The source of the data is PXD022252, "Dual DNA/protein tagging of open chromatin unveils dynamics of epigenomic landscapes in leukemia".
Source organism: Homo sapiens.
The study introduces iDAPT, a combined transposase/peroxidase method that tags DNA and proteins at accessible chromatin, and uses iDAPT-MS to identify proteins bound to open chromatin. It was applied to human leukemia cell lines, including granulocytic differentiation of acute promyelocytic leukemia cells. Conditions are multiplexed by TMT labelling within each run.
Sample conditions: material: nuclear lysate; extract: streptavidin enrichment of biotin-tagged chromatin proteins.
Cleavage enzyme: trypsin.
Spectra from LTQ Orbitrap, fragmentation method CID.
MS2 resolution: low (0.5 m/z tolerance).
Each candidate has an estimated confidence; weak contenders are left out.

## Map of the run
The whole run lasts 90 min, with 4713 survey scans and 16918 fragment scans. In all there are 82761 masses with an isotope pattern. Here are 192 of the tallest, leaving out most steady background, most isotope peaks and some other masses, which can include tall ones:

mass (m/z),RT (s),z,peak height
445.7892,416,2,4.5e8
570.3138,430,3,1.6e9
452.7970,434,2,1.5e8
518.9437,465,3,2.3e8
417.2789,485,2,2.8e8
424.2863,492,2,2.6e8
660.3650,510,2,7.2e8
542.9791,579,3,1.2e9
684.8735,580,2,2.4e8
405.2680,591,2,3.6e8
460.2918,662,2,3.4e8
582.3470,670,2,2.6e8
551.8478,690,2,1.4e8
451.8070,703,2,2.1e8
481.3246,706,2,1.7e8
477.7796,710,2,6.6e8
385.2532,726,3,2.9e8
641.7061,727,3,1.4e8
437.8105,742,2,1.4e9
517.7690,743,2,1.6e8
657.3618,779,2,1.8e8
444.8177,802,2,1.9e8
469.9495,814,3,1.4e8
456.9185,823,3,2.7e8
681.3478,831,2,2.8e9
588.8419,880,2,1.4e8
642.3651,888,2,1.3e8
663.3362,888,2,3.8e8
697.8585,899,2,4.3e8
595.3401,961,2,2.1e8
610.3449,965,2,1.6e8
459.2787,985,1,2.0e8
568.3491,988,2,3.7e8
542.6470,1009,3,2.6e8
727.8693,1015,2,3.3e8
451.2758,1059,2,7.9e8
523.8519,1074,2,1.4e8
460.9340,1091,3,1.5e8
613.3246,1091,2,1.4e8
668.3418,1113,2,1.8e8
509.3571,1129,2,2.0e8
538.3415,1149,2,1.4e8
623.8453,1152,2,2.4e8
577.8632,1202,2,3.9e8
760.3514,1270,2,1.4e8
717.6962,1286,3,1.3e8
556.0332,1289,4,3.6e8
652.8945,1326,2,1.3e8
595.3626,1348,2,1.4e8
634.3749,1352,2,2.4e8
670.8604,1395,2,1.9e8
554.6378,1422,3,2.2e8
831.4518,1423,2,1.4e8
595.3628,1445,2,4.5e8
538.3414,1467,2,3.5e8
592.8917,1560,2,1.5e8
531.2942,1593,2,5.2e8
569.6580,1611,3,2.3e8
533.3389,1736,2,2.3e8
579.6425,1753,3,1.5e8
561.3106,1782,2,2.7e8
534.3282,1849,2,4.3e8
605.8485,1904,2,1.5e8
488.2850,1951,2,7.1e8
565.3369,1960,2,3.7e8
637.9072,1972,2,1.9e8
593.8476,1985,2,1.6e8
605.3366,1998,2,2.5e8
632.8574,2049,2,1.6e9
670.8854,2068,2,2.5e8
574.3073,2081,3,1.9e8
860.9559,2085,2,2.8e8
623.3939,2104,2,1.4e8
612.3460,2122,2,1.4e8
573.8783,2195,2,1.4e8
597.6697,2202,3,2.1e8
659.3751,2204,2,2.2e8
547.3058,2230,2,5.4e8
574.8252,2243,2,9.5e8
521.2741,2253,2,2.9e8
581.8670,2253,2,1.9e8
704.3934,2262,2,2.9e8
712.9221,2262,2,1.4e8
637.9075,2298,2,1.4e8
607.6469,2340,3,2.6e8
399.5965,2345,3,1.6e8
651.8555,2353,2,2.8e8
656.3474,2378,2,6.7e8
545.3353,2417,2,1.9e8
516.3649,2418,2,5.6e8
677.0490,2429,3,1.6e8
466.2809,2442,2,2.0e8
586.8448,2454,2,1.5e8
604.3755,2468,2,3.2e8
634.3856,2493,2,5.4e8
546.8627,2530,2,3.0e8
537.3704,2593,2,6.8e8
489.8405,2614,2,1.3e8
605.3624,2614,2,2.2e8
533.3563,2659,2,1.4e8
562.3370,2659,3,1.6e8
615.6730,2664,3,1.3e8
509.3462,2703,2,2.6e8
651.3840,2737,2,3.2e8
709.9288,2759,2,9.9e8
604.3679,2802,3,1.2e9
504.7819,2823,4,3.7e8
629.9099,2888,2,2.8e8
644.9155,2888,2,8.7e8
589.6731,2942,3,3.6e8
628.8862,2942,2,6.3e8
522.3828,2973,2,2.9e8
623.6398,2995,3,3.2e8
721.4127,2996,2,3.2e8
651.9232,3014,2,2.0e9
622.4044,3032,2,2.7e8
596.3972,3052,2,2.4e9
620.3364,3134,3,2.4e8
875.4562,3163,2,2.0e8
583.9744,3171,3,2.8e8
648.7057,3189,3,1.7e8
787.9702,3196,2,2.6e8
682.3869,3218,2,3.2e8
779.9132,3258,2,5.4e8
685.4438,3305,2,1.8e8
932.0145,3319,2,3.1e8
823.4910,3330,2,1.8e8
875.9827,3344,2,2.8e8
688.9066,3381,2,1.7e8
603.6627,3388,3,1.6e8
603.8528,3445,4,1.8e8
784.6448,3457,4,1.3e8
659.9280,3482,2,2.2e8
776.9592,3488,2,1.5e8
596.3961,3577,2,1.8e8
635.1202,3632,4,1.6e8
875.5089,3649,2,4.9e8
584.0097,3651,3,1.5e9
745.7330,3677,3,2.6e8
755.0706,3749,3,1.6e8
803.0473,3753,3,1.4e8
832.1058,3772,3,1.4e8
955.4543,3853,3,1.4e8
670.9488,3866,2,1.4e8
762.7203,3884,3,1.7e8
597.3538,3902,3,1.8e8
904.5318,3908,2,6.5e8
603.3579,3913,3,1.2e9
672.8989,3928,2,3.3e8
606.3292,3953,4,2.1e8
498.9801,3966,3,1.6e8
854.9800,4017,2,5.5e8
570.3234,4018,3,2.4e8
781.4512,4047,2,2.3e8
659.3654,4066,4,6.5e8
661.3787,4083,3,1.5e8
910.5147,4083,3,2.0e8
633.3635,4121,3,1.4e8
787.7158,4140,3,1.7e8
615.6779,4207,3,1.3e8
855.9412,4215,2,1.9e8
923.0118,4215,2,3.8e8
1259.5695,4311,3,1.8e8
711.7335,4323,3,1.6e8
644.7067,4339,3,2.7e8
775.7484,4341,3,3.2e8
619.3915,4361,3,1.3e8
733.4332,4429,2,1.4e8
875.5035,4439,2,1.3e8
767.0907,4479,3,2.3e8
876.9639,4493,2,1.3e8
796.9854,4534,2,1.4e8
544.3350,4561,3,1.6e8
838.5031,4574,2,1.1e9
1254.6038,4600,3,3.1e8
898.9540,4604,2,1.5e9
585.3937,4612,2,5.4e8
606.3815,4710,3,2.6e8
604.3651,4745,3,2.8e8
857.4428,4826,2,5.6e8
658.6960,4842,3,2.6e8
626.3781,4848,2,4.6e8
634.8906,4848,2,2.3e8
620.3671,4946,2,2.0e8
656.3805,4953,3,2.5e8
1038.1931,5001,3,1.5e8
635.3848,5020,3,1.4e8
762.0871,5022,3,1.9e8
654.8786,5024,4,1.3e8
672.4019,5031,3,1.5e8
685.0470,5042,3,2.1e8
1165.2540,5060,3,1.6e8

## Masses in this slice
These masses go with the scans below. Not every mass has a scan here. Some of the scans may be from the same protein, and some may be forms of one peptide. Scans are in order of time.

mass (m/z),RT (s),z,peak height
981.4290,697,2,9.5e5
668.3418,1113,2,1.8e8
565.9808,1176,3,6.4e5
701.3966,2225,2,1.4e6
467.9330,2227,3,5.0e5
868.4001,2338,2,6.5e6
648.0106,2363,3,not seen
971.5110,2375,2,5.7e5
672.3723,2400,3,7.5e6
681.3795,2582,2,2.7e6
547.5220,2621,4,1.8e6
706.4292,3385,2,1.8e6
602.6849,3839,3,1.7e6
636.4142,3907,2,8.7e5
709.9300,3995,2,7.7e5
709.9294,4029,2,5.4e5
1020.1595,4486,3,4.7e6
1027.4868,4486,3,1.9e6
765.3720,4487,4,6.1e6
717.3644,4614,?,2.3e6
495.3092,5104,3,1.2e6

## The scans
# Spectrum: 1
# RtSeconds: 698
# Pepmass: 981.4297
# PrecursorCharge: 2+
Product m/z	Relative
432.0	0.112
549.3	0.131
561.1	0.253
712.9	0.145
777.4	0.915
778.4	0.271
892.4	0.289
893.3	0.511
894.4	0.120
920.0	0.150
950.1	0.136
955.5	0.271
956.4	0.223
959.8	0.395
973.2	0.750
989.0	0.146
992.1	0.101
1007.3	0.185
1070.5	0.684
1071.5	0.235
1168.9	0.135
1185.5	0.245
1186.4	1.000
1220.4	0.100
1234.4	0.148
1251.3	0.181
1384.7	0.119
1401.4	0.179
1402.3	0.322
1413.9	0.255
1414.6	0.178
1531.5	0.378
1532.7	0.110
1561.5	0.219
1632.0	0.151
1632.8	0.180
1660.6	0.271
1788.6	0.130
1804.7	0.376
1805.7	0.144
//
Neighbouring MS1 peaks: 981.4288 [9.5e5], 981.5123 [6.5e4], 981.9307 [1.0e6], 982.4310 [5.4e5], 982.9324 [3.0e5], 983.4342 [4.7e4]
Plausible peptides:
1) (tmt)-TAFYNEDDSEEEQR - 0.99
Ion assignments: y3 (432.0); y4 (561.1); y6 (777.4); y7 (892.4); y8 (1007.3); b3 (549.3); b6 (955.5); b7 (1070.5); b8 (1185.5); b10 (1401.4); b10-NH3 (1384.7); y6 isotope (778.4); b7 isotope (1071.5)

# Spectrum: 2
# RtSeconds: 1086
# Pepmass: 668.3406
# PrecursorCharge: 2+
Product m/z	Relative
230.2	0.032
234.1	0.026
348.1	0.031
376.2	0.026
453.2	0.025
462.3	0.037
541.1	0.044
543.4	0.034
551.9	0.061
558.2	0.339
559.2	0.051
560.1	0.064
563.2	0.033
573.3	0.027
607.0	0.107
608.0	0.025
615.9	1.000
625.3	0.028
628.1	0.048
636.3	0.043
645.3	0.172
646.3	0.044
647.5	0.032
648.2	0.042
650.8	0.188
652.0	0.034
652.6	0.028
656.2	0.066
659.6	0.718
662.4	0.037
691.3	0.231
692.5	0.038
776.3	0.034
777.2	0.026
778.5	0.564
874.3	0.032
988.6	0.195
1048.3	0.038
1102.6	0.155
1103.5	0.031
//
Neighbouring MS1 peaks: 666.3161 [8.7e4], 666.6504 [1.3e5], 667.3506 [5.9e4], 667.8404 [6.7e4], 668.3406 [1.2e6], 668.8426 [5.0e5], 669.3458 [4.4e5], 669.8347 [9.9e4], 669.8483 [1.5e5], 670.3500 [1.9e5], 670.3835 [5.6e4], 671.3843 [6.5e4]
Plausible peptides:
1) (tmt)-MTTQSPLNQS - 0.99
Ion assignments: y2 (234.1); y3 (348.1); y5 (558.2); y6 (645.3); y8 (874.3); b2 (462.3); b3 (563.2); b4 (691.3); b5 (778.5); b7 (988.6); b8 (1102.6); parent-H2O++ (659.6); y5 isotope (559.2); y6 isotope (646.3); b8 isotope (1103.5)

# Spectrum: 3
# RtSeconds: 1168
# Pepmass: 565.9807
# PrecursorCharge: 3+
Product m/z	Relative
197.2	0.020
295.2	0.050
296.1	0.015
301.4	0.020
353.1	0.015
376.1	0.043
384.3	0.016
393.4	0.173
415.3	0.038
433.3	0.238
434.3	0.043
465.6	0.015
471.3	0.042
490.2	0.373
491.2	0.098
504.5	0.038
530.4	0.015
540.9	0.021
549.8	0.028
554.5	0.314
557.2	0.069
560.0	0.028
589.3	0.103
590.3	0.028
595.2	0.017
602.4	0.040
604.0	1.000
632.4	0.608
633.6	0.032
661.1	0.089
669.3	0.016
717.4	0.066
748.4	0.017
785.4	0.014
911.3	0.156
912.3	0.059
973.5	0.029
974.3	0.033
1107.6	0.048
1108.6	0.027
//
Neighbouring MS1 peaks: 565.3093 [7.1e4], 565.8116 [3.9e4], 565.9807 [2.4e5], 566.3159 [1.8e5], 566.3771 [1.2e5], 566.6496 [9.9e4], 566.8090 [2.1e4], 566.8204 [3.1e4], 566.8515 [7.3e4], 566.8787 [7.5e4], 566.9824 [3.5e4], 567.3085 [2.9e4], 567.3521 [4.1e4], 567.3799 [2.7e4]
Plausible peptides:
1) (tmt)-QSTDSYPVVGGK(tmt) - 0.99
Ion assignments: y1 (376.1); y2 (433.3); y3 (490.2); y4 (589.3); y4++ (295.2); y6 (785.4); y6++ (393.4); b5 (748.4); b6 (911.3); b7++ (504.5); b8 (1107.6); b8++ (554.5); b9++ (604.0); b10++ (632.4); y2-H2O (415.3); parent-H2O+++ (560.0); y2 isotope (434.3); y3 isotope (491.2); y4 isotope (590.3); b6 isotope (912.3); b8 isotope (1108.6)

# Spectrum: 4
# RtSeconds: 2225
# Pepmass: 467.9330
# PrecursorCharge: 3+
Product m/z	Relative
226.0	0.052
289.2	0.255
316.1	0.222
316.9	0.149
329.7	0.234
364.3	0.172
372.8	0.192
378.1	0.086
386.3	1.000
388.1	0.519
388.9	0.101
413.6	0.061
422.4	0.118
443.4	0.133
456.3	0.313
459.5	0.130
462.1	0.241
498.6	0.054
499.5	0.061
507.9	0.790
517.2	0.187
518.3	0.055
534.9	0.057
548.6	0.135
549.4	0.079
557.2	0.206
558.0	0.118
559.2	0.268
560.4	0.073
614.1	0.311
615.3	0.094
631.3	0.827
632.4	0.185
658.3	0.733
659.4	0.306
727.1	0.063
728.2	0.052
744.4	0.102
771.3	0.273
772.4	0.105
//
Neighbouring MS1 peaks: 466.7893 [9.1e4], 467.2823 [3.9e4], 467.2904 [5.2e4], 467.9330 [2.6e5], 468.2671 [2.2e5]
Plausible peptides:
1) (tmt)-SLEVLNEVNR - 0.99
Ion assignments: y3 (388.1); y4 (517.2); y5 (631.3); y5++ (316.1); y6 (744.4); y6++ (372.8); y7++ (422.4); b3 (559.2); b4 (658.3); b5 (771.3); b5++ (386.3); b6++ (443.4); b7++ (507.9); b8++ (557.2); b9++ (614.1); b7-H2O++ (498.6); y2 or a1 (289.2); parent-H2O+++ (462.1); y3 isotope (388.9); y4 isotope (518.3); y5 isotope (632.4); b4 isotope (659.4); b5 isotope (772.4)

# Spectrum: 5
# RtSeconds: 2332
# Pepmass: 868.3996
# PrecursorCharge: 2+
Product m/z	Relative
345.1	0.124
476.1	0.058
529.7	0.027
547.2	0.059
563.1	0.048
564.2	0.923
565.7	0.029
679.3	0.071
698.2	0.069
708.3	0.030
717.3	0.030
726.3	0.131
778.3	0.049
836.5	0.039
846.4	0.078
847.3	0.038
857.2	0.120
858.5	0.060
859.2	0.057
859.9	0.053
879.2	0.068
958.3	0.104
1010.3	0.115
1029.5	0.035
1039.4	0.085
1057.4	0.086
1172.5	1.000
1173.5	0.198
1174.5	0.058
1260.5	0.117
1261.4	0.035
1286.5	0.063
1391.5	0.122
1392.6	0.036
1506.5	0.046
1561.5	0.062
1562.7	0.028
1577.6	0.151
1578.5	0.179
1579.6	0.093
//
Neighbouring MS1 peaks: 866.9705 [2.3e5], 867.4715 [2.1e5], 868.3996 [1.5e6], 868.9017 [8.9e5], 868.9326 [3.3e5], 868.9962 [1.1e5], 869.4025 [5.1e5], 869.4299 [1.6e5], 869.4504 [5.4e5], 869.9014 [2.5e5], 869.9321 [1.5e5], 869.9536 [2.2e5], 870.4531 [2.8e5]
Plausible peptides:
1) (tmt)-DMSYMTVDNFQR - 0.99
Ion assignments: y4 (564.2); y5 (679.3); y6 (778.3); y8 (1010.3); y9 (1173.5); y10 (1260.5); y11 (1391.5); b1 (345.1); b2 (476.1); b3 (563.1); b4 (726.3); b5 (857.2); b6 (958.3); b7 (1057.4); b8 (1172.5); b9 (1286.5); b11 (1561.5); y4-NH3 (547.2); b4-H2O (708.3); b7-H2O (1039.4); a4 (698.2); a7 (1029.5); y9 isotope (1174.5); y10 isotope (1261.4); y11 isotope (1392.6)

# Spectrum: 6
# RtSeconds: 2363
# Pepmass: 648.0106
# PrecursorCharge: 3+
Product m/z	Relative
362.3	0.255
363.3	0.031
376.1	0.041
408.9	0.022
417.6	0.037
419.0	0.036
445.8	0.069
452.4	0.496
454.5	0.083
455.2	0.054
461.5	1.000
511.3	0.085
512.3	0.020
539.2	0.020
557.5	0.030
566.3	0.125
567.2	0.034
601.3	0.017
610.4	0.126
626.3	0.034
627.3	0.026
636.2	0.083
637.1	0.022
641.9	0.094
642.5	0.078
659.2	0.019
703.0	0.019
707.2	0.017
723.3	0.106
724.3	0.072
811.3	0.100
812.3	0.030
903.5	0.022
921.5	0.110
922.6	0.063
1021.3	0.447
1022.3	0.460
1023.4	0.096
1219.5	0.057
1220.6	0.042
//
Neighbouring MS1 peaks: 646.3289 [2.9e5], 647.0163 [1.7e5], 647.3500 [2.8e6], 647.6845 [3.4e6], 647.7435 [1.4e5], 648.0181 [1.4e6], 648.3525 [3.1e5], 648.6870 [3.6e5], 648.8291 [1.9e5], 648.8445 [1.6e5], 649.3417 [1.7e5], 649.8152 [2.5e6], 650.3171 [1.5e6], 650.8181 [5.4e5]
Plausible peptides:
1) (tmt)-YSDDTPLPTPSYK(tmt) - 0.99
Ion assignments: y1 (376.1); y2 (539.2); y3 (626.3); y4 (723.3); y4++ (362.3); y6 (921.5); y6++ (461.5); y8++ (566.3); b5 (811.3); b6++ (454.5); b7 (1021.3); b7++ (511.3); b9 (1219.5); b9++ (610.4); y6-H2O (903.5); b6-H2O++ (445.8); a2 or y6-H2O++ (452.4); parent-H2O+++ (641.9); b5 isotope (812.3); y6 isotope (922.6); b9 isotope (1220.6)

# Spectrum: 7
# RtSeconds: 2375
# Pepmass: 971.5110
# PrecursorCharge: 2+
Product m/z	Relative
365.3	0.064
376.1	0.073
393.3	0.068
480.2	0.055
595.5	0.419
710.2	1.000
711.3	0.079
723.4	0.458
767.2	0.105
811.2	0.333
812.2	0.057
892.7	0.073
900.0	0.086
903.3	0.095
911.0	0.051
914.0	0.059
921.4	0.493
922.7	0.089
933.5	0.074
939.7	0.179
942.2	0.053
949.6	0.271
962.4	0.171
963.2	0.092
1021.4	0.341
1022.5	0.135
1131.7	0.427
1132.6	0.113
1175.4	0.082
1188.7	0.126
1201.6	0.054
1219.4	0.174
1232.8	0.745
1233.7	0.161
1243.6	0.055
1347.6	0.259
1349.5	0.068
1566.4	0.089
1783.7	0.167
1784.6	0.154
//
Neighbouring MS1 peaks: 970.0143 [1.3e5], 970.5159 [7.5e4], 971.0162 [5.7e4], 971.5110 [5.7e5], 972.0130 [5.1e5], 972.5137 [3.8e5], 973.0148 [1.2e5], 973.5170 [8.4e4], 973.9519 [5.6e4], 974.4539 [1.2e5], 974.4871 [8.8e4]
Same neutral mass as scan 6, in a different charge state and at about the same time. The peaks in common include scan 6's b5, b7, b9, y1, y4 and y6.
Plausible peptides:
1) (tmt)-YSDDTPLPTPSYK(tmt) - 0.99
Ion assignments: y1 (376.1); y4 (723.4); y6 (921.4); y8 (1131.7); y9 (1232.8); y10 (1347.6); b1 (393.3); b2 (480.2); b3 (595.5); b4 (710.2); b5 (811.2); b7 (1021.4); b9 (1219.4); b12 (1566.4); y6-H2O (903.3); b9-H2O (1201.6); a1 (365.3); parent-H2O++ (962.4); b4 isotope (711.3); b5 isotope (812.2); b7 isotope (1022.5); y8 isotope (1132.6); y9 isotope (1233.7)

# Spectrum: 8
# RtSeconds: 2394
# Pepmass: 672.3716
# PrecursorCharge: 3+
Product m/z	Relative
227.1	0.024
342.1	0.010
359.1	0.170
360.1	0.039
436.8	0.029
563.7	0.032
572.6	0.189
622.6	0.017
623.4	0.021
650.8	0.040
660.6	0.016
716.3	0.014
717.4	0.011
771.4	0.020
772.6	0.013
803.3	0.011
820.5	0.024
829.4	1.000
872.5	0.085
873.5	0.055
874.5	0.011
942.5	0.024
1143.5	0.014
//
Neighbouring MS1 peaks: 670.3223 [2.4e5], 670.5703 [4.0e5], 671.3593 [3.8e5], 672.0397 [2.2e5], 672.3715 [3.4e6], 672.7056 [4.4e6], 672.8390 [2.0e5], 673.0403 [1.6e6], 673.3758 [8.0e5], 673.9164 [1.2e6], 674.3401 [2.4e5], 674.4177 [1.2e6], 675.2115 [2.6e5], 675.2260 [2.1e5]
Plausible peptides:
1) (tmt)-ILSEVTPDQSK(tmt)PEN - 0.90
Ion assignments: y3 (359.1); y8 (1143.5); y8++ (572.6); b5 (771.4); b6 (872.5); b6++ (436.8); b10++ (650.8); b11++ (829.4); b13++ (942.5); y3 isotope (360.1); b5 isotope (772.6); b6 isotope (873.5)

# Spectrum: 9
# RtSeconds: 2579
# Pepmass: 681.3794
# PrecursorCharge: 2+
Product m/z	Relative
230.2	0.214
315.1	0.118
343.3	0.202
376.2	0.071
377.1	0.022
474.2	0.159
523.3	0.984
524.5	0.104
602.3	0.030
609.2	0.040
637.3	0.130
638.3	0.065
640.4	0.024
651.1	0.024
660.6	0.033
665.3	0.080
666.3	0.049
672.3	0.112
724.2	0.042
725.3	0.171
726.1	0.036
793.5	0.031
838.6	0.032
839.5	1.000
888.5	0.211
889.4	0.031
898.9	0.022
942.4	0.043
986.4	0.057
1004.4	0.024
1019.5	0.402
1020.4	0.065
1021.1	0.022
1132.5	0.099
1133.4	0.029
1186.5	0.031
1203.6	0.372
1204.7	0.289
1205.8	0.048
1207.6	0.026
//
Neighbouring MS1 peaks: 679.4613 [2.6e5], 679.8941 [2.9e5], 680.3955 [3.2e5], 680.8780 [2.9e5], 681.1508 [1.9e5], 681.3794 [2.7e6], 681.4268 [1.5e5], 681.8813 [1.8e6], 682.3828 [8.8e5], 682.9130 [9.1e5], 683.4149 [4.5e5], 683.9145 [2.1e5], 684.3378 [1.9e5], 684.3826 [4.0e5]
Plausible peptides:
1) (tmt)-IMYSDFK(tmt) - 0.99
Ion assignments: y1 (376.2); y2 (523.3); y4 (725.3); y5 (888.5); y6 (1019.5); b1 (343.3); b2 (474.2); b3 (637.3); b4 (724.2); b5 (839.5); b6 (986.4); a1 (315.1); a3 (609.2); parent-H2O++ (672.3); y1 isotope (377.1); y2 isotope (524.5); y4 isotope (726.1); y5 isotope (889.4); y6 isotope (1020.4)

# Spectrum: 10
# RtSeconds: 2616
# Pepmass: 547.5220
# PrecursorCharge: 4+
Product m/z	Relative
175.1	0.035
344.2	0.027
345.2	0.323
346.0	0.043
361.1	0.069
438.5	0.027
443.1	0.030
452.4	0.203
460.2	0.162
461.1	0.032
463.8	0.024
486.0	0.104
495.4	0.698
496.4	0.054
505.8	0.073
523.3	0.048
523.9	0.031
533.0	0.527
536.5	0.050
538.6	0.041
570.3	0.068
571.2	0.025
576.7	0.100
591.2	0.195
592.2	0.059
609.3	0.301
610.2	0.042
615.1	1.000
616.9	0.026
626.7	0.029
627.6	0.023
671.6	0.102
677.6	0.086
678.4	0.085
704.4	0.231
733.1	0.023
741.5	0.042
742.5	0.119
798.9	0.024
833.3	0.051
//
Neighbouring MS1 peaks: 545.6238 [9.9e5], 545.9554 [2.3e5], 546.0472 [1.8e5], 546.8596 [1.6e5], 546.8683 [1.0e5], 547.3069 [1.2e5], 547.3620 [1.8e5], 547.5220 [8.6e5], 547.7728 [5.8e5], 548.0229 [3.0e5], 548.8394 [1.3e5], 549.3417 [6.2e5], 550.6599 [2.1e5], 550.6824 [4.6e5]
Plausible peptides:
1) (tmt)-DMRDEVLEHELMVADR - 0.99
Ion assignments: y1 (175.1); y3 (361.1); y4 (460.2); y5 (591.2); y6 (704.4); y7 (833.3); y8++ (486.0); y15+++ (615.1); b1 (345.2); b8++ (609.3); b9++ (677.6); b9+++ (452.4); b10++ (742.5); b10+++ (495.4); b11++ (798.9); b11+++ (533.0); b12+++ (576.7); b15+++ (671.6); y4 isotope (461.1); y5 isotope (592.2)

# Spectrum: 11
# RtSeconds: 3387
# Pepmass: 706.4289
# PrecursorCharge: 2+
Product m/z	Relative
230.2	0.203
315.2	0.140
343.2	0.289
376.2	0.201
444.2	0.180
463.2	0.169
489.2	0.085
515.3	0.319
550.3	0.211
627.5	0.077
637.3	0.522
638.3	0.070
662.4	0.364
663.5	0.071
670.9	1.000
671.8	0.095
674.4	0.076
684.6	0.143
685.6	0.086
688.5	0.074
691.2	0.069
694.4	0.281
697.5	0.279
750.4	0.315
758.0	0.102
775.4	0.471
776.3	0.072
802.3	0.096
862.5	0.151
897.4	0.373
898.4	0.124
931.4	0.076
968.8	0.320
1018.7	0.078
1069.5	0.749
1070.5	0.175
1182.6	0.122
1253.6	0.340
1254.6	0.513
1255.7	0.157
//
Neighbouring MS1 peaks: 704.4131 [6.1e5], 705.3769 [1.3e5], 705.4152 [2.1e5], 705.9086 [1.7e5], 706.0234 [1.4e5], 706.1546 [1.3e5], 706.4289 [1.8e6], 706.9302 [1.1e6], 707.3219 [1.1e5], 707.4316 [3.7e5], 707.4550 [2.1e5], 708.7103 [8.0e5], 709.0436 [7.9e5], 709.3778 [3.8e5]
Plausible peptides:
1) (tmt)-ITAFLSSSK(tmt) - 0.99
Ion assignments: y1 (376.2); y2 (463.2); y3 (550.3); y4 (637.3); y5 (750.4); y6 (897.4); y8 (1069.5); b1 (343.2); b2 (444.2); b3 (515.3); b4 (662.4); b5 (775.4); b6 (862.5); b7-H2O (931.4); b8-H2O (1018.7); a1 (315.2); parent-H2O++ (697.5); y4 isotope (638.3); b4 isotope (663.5); b5 isotope (776.3); y6 isotope (898.4); y8 isotope (1070.5)

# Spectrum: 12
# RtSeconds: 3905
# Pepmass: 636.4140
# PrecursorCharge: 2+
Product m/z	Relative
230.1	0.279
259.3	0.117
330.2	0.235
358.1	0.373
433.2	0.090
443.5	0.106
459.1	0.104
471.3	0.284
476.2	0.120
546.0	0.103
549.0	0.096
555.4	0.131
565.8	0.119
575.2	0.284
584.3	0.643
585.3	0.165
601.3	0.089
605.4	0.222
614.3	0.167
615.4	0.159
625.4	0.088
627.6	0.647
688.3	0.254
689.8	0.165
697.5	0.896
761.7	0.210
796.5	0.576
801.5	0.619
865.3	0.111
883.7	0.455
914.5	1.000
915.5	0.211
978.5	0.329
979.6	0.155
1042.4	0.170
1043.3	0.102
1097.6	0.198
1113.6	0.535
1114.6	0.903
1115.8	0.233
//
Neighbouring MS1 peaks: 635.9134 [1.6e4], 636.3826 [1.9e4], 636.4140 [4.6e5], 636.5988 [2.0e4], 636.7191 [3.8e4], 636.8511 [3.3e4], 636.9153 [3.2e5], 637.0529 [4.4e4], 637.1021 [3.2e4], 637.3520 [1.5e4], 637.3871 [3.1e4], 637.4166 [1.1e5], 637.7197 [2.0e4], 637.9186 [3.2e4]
Plausible peptides:
1) (tmt)-QLLLVSLTR - 0.99
Ion assignments: y4 (476.2); y5 (575.2); y6 (688.3); y7 (801.5); y8 (914.5); b1 (358.1); b2 (471.3); b3 (584.3); b4 (697.5); b5 (796.5); b6 (883.7); b8 (1097.6); y4-NH3 (459.1); b7-H2O (978.5); a1 (330.2); parent-H2O++ (627.6); b3 isotope (585.3); y8 isotope (915.5)

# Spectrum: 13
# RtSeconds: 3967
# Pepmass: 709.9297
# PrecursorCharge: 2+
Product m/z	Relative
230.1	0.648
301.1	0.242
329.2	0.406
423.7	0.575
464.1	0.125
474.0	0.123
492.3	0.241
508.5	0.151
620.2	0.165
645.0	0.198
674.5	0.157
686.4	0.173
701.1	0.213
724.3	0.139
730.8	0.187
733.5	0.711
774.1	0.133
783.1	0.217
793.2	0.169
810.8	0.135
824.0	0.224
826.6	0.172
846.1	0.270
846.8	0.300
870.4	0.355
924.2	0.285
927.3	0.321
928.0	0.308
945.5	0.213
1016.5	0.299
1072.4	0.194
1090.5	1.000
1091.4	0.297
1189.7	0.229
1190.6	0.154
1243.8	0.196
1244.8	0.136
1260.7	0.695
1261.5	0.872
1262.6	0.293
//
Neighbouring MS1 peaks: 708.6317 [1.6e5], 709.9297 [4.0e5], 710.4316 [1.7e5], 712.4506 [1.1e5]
Plausible peptides:
1) (tmt)-VYGAILVAVER - 0.99
Ion assignments: y4 (474.0); y6 (686.4); y8 (870.4); y9 (927.3); y10 (1090.5); b1 (329.2); b2 (492.3); b4 (620.2); b5 (733.5); b7 (945.5); b8 (1016.5); y10-H2O (1072.4); a1 (301.1); a2 or y9++ (464.1); parent-H2O++ (701.1); y10 isotope (1091.4)

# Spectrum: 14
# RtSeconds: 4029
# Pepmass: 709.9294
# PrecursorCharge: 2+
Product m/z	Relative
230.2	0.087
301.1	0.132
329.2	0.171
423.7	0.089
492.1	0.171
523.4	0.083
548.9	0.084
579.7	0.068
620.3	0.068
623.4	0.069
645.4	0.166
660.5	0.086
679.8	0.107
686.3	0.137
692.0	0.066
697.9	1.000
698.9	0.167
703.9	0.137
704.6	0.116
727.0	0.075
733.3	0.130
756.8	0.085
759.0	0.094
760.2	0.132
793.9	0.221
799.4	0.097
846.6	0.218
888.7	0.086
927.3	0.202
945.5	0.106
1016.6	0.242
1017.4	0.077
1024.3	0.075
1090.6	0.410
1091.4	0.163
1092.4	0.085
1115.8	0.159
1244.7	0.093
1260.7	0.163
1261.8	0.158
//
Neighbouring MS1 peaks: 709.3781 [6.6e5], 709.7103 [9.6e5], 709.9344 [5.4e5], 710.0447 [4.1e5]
Same precursor as scan 13. The peaks in common include scan 13's b1, b2, b4, b5, b7, b8, y6 and y10.
Plausible peptides:
1) (tmt)-VYGAILVAVER - 0.99
Ion assignments: y6 (686.3); y7 (799.4); y10 (1090.6); b1 (329.2); b2 (492.1); b4 (620.3); b5 (733.3); b7 (945.5); b8 (1016.6); b9 (1115.8); b10 (1244.7); a1 (301.1); y10 isotope (1091.4)

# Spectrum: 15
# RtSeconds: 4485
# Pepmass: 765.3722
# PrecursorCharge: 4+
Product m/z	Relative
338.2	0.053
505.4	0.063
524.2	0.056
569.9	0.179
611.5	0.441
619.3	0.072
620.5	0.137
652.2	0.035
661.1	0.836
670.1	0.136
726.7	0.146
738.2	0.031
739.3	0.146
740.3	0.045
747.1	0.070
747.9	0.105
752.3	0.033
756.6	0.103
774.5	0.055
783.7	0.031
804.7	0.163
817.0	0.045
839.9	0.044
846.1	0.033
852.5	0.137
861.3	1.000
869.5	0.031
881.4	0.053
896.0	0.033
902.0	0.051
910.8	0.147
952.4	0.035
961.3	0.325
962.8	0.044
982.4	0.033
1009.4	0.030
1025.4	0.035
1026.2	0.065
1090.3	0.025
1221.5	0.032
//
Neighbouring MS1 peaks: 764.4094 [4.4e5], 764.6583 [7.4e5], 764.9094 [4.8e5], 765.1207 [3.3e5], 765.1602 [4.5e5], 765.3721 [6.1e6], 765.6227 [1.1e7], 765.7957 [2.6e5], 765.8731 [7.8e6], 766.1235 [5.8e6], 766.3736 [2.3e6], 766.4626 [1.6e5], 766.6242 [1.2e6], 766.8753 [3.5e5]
Plausible peptides:
1) (tmt)-GAFNFDQETVINPETGEQIQSWYR - 0.99
Ion assignments: y2 (338.2); y3 (524.2); y5 (739.3); y6 (852.5); y13++ (804.7); y14++ (861.3); y15++ (910.8); y16++ (961.3); y17++ (1025.4); b4 (619.3); b6 (881.4); b7 (1009.4); b8++ (569.9); b9++ (620.5); b10++ (670.1); b11++ (726.7); b9-H2O (1221.5); b12-H2O++ (774.5); y4 or b9-H2O++ (611.5); y5 isotope (740.3)

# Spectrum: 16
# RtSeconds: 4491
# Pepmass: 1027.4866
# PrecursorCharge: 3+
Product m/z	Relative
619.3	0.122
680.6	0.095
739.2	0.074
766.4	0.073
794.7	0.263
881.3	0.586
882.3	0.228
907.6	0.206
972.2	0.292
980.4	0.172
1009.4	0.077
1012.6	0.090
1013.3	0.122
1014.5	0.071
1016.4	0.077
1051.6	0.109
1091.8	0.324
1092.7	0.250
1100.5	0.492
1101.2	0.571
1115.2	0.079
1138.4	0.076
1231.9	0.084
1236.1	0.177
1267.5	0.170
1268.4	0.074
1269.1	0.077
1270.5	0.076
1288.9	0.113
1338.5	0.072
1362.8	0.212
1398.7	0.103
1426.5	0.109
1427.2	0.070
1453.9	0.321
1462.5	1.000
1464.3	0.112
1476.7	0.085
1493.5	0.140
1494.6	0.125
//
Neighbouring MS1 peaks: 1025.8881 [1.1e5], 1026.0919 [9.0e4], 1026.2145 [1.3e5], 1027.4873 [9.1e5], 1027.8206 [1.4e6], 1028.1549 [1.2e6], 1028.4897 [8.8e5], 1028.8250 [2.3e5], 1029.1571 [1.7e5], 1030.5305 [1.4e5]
Plausible peptides: no peptide assigned

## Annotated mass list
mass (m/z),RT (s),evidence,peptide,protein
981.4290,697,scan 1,(tmt)-TAFYNEDDSEEEQR,PHIP
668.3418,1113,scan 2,(tmt)-MTTQSPLNQS,GCN1
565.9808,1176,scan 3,(tmt)-QSTDSYPVVGGK(tmt),NFATC1
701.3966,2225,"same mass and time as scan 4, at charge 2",(tmt)-SLEVLNEVNR,GCN1
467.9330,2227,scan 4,(tmt)-SLEVLNEVNR,GCN1
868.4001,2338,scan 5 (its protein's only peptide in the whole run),(tmt)-DMSYMTVDNFQR,GALNT5 (rests on one peptide)
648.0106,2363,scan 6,(tmt)-YSDDTPLPTPSYK(tmt),DHX38
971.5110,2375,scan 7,(tmt)-YSDDTPLPTPSYK(tmt),DHX38
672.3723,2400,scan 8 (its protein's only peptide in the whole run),(tmt)-ILSEVTPDQSK(tmt)PEN,OIP5 (rests on one peptide)
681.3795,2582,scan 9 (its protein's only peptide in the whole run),(tmt)-IMYSDFK(tmt),GTPBP10 (rests on one peptide)
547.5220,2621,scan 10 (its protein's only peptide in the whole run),(tmt)-DMRDEVLEHELMVADR,MCRS1 (rests on one peptide)
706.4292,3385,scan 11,(tmt)-ITAFLSSSK(tmt),URB2
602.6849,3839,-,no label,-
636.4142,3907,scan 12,(tmt)-QLLLVSLTR,URB2
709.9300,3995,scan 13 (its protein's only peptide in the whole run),(tmt)-VYGAILVAVER,TAF6L (rests on one peptide)
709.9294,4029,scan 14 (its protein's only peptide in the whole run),(tmt)-VYGAILVAVER,TAF6L (rests on one peptide)
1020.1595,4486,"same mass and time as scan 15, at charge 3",(tmt)-GAFNFDQETVINPETGEQIQSWYR,DPP3
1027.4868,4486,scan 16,no label,-
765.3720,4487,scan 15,(tmt)-GAFNFDQETVINPETGEQIQSWYR,DPP3
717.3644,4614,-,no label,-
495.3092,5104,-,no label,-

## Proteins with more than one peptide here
- Scans 2 and 4: 2 peptides of Stalled ribosome sensor GCN1 (GCN1, Q92616). These scans cover residues 713-722 and 2640-2649 of its 2671 residues.
- Scans 11 and 12: 2 peptides of Unhealthy ribosome biogenesis protein 2 homolog (URB2, Q14146). These scans cover residues 1026-1034 and 1054-1062 of its 1524 residues.